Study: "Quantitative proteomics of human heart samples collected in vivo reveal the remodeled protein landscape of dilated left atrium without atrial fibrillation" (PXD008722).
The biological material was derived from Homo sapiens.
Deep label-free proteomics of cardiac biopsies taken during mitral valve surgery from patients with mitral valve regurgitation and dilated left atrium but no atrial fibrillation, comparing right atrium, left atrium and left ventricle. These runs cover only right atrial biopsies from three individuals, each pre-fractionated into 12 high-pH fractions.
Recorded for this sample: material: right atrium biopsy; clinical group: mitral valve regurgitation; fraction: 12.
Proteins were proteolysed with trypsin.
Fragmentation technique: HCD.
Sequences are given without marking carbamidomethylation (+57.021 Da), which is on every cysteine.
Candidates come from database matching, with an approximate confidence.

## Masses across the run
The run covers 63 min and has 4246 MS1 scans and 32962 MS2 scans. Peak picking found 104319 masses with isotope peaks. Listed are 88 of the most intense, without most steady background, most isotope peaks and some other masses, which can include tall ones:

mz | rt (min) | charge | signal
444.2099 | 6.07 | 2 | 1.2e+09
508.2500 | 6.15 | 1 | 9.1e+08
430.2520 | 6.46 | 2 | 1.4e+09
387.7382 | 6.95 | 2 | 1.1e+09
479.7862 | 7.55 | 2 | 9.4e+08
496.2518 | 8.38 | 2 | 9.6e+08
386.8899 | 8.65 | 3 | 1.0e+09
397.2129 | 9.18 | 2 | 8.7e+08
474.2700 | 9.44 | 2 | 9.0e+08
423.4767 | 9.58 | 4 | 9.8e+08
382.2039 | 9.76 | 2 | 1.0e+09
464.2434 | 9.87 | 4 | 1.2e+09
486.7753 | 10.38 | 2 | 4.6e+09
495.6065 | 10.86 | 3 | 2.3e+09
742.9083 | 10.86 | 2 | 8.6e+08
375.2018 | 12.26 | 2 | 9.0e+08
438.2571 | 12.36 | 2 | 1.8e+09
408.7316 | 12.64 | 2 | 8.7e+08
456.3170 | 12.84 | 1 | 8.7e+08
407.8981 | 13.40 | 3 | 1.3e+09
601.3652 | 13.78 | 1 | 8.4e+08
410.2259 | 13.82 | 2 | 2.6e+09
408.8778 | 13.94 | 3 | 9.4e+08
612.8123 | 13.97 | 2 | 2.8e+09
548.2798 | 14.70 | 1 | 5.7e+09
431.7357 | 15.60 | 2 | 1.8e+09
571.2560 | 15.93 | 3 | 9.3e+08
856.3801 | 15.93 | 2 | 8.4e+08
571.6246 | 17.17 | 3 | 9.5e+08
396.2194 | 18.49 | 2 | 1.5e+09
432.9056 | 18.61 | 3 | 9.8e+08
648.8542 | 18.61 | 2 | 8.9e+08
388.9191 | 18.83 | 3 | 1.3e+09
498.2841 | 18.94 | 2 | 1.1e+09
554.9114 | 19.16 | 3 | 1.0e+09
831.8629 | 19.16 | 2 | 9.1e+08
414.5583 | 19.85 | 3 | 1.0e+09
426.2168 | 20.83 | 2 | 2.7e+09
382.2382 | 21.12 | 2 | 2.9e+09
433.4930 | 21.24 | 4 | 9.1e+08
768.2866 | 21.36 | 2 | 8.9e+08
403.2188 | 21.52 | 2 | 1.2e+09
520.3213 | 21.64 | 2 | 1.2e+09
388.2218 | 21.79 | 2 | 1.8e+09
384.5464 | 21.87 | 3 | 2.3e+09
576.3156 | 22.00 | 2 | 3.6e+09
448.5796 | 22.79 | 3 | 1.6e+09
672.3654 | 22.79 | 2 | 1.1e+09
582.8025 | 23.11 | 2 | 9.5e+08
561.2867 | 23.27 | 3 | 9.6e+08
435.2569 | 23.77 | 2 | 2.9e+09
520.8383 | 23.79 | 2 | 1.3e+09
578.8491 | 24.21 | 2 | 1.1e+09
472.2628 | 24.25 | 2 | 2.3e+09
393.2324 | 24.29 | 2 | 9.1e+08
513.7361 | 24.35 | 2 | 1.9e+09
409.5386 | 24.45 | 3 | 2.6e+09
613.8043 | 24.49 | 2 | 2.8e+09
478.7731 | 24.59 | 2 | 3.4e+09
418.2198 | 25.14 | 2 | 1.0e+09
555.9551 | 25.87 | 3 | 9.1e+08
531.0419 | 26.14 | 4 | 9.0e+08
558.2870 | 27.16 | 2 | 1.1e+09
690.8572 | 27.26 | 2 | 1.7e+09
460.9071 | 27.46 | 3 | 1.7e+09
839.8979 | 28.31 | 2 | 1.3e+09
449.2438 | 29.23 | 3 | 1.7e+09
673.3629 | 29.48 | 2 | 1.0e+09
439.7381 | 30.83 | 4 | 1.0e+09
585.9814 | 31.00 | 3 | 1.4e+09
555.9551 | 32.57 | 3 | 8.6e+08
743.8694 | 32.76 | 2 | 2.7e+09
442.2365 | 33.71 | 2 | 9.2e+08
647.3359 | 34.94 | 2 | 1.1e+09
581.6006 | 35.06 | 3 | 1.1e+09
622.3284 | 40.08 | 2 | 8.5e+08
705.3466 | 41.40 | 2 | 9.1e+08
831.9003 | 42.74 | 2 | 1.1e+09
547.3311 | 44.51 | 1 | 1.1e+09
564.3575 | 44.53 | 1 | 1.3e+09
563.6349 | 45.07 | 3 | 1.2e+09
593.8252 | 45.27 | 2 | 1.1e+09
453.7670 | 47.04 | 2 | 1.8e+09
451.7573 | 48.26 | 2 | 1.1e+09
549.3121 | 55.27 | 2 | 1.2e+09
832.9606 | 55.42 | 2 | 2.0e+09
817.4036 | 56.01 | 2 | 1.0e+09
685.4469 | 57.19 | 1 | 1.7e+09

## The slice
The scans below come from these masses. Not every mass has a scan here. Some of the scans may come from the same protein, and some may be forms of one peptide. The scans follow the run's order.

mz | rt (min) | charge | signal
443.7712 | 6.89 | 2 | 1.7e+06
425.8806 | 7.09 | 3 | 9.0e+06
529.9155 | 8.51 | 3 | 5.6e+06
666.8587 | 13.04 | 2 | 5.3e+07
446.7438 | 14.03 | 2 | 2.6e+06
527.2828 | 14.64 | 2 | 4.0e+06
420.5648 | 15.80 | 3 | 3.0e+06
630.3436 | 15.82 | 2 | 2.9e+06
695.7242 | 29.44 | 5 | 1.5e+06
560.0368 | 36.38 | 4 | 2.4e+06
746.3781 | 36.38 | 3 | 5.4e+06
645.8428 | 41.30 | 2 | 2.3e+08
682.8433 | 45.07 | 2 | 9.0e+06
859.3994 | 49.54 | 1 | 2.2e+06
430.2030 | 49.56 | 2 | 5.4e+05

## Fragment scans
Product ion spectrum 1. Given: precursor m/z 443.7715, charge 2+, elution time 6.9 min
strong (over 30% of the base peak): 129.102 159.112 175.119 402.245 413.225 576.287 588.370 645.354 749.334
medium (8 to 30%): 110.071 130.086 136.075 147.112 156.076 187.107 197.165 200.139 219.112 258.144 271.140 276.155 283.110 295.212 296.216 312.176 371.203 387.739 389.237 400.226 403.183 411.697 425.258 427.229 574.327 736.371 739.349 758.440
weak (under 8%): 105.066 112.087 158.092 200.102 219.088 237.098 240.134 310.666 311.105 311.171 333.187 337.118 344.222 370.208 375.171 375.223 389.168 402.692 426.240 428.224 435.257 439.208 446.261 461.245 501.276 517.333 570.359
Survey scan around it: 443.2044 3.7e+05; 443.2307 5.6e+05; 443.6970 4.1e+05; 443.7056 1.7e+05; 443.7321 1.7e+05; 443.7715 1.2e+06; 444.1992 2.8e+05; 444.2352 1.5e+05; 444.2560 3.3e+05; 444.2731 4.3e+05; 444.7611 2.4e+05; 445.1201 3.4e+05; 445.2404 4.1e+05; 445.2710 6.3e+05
Explained peaks: y1 147.11 | y3 375.22 | y6 645.35 | y7 758.44 | y1-H2O 129.10 | y1-NH3 130.09 | b3-H2O 295.21 | p-NH3++ 435.26
Suggested sequence: KLAAQLDK, probability 0.85 / something unlisted, probability 0.15

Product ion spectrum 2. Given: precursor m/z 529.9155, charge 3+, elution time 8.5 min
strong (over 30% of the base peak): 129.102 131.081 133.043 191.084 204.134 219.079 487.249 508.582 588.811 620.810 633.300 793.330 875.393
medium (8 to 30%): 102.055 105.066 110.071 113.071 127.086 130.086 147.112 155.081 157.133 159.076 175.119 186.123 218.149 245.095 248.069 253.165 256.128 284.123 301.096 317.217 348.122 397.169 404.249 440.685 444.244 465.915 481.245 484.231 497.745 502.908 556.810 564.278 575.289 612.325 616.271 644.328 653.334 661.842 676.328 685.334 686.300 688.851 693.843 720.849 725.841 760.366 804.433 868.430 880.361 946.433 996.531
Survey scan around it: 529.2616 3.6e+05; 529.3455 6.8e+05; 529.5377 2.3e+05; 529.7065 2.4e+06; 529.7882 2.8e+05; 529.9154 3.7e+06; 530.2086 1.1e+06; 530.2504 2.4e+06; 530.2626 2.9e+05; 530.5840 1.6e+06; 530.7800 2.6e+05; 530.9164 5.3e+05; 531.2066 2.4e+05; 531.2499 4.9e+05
Explained peaks: y1 147.11 | y10++ 620.81 | y11++ 685.33 | y12++ 720.85 | b2 219.08 | b3 348.12 | y1-H2O 129.10 | y1-NH3 130.09 | y11-H2O++ 676.33 | b2-CH4SO 155.08 | b3-CH4SO 284.12 | a2 191.08 | p-CH4SO+++ 508.58 | immonium E 102.06
Suggested sequence: M(ox)AEPM(diox)KGYMRPTK, probability 0.20 / M(ox)AEPMKGYM(diox)RPTK, probability 0.20 / something unlisted, probability 0.60

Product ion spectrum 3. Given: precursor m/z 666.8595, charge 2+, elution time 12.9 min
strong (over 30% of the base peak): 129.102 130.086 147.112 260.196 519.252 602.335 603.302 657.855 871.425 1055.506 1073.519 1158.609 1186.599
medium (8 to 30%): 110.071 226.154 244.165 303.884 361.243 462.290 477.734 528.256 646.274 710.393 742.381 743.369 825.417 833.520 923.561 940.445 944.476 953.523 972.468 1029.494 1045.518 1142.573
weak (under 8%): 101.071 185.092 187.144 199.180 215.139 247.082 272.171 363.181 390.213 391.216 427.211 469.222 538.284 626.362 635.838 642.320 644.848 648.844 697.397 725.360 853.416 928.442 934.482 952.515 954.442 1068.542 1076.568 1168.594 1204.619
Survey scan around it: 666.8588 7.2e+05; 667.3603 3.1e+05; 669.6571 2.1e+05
Explained peaks: y1 147.11 | y2 260.20 | y3 361.24 | y4 462.29 | y8 934.48 | y10++ 602.34 | b5 642.32 | b6 743.37 | b7 871.43 | b8 972.47 | b9 1073.52 | b10 1186.60 | y1-H2O 129.10 | y1-NH3 130.09 | b6-H2O 725.36 | b6-H2O++ 363.18 | b7-H2O 853.42 | b7-H2O++ 427.21 | b8-H2O++ 477.73 | b9-H2O 1055.51 | b9-H2O++ 528.26 | b10-H2O 1168.59 | a2 215.14 | a8 944.48 | a9 1045.52 | a10 1158.61 | p-H2O++ 657.86 | immonium Q 101.07
Suggested sequence: ELRENTQTTIK, probability 0.99

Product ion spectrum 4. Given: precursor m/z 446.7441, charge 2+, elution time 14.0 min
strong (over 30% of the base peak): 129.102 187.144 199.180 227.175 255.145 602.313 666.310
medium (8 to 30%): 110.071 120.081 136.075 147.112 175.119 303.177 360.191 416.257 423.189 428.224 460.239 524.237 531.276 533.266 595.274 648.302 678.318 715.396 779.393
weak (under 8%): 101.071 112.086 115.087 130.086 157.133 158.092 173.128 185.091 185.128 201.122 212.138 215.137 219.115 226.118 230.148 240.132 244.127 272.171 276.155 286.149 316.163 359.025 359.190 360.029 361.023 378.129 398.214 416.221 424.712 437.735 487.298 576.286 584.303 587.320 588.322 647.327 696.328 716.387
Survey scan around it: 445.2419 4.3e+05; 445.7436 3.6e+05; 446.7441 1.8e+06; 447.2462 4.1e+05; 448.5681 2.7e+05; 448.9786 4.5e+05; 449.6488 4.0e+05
Explained peaks: y1 147.11 | y2 276.16 | y3 423.19 | y4 524.24 | y5 595.27 | y6 666.31 | y7 779.39 | b2 227.18 | y1-H2O 129.10 | y1-NH3 130.09 | y3-CH4SO 359.19 | y4-CH4SO 460.24 | y5-CH4SO 531.28 | y6-CH4SO 602.31 | y6-H2O 648.30 | y7-CH4SO 715.40 | a2 199.18 | p-H2O++ 437.74 | AAT-H2O internal 226.12 | AAT internal 244.13 | TM(ox)E internal 378.13
Suggested sequence: LLAATM(ox)EK, probability 0.99

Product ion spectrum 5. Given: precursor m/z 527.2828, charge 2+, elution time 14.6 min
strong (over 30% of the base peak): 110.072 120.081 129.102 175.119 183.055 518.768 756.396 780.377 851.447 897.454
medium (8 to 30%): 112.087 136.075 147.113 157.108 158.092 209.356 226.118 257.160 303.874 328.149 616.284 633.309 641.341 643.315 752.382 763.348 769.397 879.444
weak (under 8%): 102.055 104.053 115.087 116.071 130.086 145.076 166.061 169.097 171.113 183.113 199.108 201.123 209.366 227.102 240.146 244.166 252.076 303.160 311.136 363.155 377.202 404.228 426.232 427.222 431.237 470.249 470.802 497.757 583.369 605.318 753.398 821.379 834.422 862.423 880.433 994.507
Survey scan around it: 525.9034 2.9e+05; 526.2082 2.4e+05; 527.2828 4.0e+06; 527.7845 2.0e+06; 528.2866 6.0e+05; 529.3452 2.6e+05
Explained peaks: y1 175.12 | y5 641.34 | y6 769.40 | y7 897.45 | b4 470.25 | b5 633.31 | b6 780.38 | b7 879.44 | y1-H2O 157.11 | y1-NH3 158.09 | y2-NH3 257.16 | y3-NH3 404.23 | y7-NH3 880.43 | b5-NH3 616.28 | b6-NH3 763.35 | b7-NH3 862.42 | a5 605.32 | a6 752.38 | a7 851.45 | p-NH3++ 518.77 | YF internal 311.14 | immonium R-NH3 112.09 | immonium F 120.08 | immonium Y 136.08
Suggested sequence: RQQGYFVR, probability 0.99

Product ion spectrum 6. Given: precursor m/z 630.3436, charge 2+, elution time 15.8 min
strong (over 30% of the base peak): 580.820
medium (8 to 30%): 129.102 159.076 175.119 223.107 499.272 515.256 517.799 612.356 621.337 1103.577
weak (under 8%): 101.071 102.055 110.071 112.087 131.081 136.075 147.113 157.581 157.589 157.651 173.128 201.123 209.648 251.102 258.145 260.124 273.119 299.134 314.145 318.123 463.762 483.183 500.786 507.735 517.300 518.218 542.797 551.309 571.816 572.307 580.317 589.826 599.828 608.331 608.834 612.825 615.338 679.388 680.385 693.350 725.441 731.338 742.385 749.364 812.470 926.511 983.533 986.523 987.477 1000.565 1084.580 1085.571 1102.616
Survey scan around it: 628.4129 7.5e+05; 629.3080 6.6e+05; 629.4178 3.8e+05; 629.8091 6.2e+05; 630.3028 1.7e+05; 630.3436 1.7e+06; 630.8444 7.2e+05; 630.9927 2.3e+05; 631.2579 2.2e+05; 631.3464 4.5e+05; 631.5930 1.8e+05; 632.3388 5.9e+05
Explained peaks: y1 175.12 | y9 1000.57 | y9++ 500.79 | y10++ 551.31 | b2 159.08 | b3 260.12 | b6 518.22 | b11 1085.57 | y4-NH3 499.27 | y5-NH3 612.36 | y6-NH3 725.44 | y7-NH3 812.47 | y8-NH3 926.51 | y8-NH3++ 463.76 | y9-NH3 983.53 | y10-NH3 1084.58 | y10-NH3++ 542.80 | b4-H2O 299.13 | a2 131.08 | p-H2O++ 621.34 | TGN internal 273.12 | immonium Q 101.07 | immonium R-NH3 112.09
Suggested sequence: SATGNSILGQRR, probability 0.90

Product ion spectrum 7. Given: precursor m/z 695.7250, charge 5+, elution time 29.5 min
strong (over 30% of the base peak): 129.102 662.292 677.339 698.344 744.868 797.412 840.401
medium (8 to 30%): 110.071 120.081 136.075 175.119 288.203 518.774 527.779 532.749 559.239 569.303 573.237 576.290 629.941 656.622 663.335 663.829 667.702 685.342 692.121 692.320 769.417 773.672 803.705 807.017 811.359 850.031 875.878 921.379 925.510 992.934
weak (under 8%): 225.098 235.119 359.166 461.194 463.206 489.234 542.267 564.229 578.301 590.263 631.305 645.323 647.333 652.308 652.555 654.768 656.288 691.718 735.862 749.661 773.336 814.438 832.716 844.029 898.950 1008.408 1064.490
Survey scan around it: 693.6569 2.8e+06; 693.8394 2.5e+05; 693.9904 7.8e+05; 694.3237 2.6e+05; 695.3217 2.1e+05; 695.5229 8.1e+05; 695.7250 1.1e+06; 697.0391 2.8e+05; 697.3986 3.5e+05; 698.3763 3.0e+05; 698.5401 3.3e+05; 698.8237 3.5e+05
Explained peaks: y1 175.12 | y3 463.21 | y4 576.29 | y5 677.34 | y6 840.40 | y7++ 489.23 | y8 1064.49 | y8++ 532.75 | y9++ 590.26 | y13++ 811.36 | y14++ 875.88 | y15+++ 629.94 | y16++ 992.93 | y16+++ 662.29 | y18+++ 749.66 | y19+++ 773.34 | y20+++ 807.02 | y21+++ 850.03 | b3 359.17 | b5 569.30 | b6 698.34 | b7 797.41 | b8 925.51 | b9++ 527.78 | b10++ 578.30 | b13++ 744.87 | b21+++ 803.71 | b22+++ 832.72 | b9-H2O++ 518.77 | b13-H2O++ 735.86 | a7 769.42 | p-H2O^5 691.72 | SH internal 225.10 | PH internal 235.12 | immonium H 110.07 | immonium F 120.08 | immonium Y 136.08 | y19+++ isotope 773.67
Suggested sequence: SDRPIEVKETAFDPHEGRNDDSHYTLCQR selected as M+2, probability 0.99

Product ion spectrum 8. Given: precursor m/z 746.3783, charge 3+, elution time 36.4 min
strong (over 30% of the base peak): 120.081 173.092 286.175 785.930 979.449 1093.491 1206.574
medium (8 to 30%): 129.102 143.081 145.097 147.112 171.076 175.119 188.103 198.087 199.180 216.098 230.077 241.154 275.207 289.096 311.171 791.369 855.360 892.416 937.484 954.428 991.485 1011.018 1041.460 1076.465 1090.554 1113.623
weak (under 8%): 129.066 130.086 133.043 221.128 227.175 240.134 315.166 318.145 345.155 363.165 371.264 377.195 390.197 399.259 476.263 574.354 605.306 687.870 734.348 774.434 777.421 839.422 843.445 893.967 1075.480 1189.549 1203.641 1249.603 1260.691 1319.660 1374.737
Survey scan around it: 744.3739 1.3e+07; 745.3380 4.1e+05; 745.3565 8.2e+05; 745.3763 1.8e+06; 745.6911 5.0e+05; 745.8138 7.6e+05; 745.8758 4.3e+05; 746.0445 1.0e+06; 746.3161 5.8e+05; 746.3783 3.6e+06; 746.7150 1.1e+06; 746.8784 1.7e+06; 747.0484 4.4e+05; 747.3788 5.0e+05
Explained peaks: y1 147.11 | y2 275.21 | y5 574.35 | y7 774.43 | y10 1113.62 | y11 1260.69 | y12 1374.74 | y12++ 687.87 | y14++ 785.93 | y15++ 843.45 | y16++ 893.97 | y17++ 937.48 | y18++ 1011.02 | b2 216.10 | b3 363.17 | y1-H2O 129.10 | y1-NH3 130.09 | y14-NH3++ 777.42 | b2-H2O 198.09 | b3-H2O 345.16 | a2 188.10 | PVN internal 311.17 | immonium F 120.08
Suggested sequence: NTFSTDPVNFPNKAEGLEKK selected as M+1, probability 0.99

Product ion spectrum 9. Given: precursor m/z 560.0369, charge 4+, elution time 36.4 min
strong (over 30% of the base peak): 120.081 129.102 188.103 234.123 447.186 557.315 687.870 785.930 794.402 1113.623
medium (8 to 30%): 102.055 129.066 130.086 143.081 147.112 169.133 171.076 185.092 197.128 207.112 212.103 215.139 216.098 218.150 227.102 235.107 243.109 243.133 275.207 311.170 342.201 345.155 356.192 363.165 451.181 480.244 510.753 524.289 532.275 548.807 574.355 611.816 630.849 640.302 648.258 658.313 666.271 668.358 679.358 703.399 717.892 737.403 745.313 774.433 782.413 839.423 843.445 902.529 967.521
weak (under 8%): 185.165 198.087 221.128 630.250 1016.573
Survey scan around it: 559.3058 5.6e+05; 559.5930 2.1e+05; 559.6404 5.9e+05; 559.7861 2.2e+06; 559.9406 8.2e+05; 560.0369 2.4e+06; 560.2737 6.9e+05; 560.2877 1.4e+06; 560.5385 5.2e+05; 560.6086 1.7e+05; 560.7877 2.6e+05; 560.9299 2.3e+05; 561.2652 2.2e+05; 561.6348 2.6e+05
Explained peaks: y1 147.11 | y2 275.21 | y5 574.36 | y6 703.40 | y7 774.43 | y8 902.53 | y9 1016.57 | y10 1113.62 | y10++ 557.32 | y11++ 630.85 | y12++ 687.87 | y13++ 737.40 | y14++ 785.93 | y14+++ 524.29 | y15++ 843.45 | b2 216.10 | b3 363.17 | b6 666.27 | y1-H2O 129.10 | y1-NH3 130.09 | y10-NH3++ 548.81 | y12-NH3++ 679.36 | b2-H2O 198.09 | b3-H2O 345.16 | b6-H2O 648.26 | b7-H2O 745.31 | a2 188.10 | PV-CO internal 169.13 | PV internal 197.13 | FS-CO internal 207.11 | PN internal 212.10 | LE-CO internal 215.14 | FS internal 235.11 | LE internal 243.13 | PVN internal 311.17 | FSTD internal 451.18 | immonium E 102.06 | immonium F 120.08
Suggested sequence: NTFSTDPVNFPNKAEGLEKK selected as M+1, probability 0.99

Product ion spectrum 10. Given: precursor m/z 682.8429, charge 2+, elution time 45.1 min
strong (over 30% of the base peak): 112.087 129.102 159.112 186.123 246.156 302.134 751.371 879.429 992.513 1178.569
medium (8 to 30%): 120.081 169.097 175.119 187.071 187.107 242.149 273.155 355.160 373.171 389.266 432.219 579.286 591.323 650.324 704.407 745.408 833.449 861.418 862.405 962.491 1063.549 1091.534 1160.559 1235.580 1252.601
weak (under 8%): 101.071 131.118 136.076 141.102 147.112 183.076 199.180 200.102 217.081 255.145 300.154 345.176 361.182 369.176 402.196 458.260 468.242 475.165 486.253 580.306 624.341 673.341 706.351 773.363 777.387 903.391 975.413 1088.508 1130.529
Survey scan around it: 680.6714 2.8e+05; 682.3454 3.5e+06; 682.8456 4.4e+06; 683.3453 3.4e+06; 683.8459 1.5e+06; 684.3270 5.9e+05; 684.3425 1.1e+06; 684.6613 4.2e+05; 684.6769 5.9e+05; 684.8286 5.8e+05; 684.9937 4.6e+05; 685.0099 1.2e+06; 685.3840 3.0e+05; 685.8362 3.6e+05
Explained peaks: y1 175.12 | y2 246.16 | y3 361.18 | y4 432.22 | y5 579.29 | y6 650.32 | y7 751.37 | y8 879.43 | y9 992.51 | y10 1063.55 | y11 1178.57 | b2 187.11 | b3 302.13 | b4 373.17 | b5 486.25 | y8-H2O 861.42 | y8-NH3 862.41 | y11-H2O 1160.56 | b2-H2O 169.10 | b4-H2O 355.16 | b5-H2O 468.24 | a2 159.11 | a4 345.18 | a5 458.26 | DA internal 187.07 | LQ internal 242.15 | DAL internal 300.15 | immonium Q 101.07 | immonium R-NH3 112.09 | immonium F 120.08
Suggested sequence: SVDALQTAFADAR, probability 0.99

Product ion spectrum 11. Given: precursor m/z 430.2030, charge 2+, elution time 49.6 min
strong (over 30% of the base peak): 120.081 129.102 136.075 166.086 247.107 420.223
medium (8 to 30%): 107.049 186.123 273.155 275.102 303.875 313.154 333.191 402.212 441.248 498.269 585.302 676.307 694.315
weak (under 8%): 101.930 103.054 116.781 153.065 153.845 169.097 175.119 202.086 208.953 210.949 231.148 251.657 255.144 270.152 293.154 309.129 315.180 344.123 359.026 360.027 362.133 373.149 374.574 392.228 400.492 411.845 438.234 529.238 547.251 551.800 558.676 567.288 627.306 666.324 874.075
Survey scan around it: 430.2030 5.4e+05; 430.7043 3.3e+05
Explained peaks: y1 166.09 | y2 313.15 | y3 441.25 | y4 498.27 | y5 585.30 | y5++ 293.15 | b2 275.10 | b3 362.13 | b5 547.25 | b6 694.32 | y5-H2O 567.29 | b3-H2O 344.12 | b5-H2O 529.24 | b6-H2O 676.31 | a2 247.11 | a6 666.32 | GK internal 186.12 | SGK-H2O internal 255.14 | SGK internal 273.16 | GKF internal 333.19 | SGKF internal 420.22 | immonium F 120.08 | immonium Y 136.08
Suggested sequence: (pyro)-QYSGKFF, probability 0.99

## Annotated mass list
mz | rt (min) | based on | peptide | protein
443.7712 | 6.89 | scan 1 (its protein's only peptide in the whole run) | KLAAQLDK | GBP3 (rests on one peptide)
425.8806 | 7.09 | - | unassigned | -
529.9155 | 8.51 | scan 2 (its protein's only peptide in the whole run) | M(ox)AEPM(diox)KGYMRPTK (only a guess) | MAP4 (or a close relative), if the peptide is right (rests on one peptide)
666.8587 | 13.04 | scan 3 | ELRENTQTTIK | HNRNPK
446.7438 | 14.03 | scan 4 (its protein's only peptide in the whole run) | LLAATM(ox)EK | HECTD1 (rests on one peptide)
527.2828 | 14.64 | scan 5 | RQQGYFVR | PLIN5
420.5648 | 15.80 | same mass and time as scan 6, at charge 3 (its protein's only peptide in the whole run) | SATGNSILGQRR | GIMAP1 (rests on one peptide)
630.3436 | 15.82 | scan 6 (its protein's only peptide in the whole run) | SATGNSILGQRR | GIMAP1 (rests on one peptide)
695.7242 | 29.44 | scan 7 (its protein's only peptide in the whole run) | SDRPIEVKETAFDPHEGRNDDSHYTLCQR selected as M+2 | PPP1R3A (rests on one peptide)
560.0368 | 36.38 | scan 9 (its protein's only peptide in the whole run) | NTFSTDPVNFPNKAEGLEKK selected as M+1 | PPP1R3A (rests on one peptide)
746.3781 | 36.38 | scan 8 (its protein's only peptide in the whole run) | NTFSTDPVNFPNKAEGLEKK selected as M+1 | PPP1R3A (rests on one peptide)
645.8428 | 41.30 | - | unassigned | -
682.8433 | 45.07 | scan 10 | SVDALQTAFADAR | PLIN5
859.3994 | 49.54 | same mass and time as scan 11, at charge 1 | (pyro)-QYSGKFF | HNRNPK
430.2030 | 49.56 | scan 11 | (pyro)-QYSGKFF | HNRNPK

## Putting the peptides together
- Scans 3 and 11: 2 peptides of Heterogeneous nuclear ribonucleoprotein K (HNRNPK, P61978). These scans cover residues 169-179 and 457-463 of its 463 residues.
- Scans 5 and 10: 2 peptides of Perilipin-5 (PLIN5, Q00G26). These scans cover residues 193-200 and 322-334 of its 463 residues.
- Scans 7, 8 and 9: 2 peptides of Protein phosphatase 1 regulatory subunit 3A (PPP1R3A, Q16821). These scans cover residues 340-359 and 762-790 of its 1122 residues.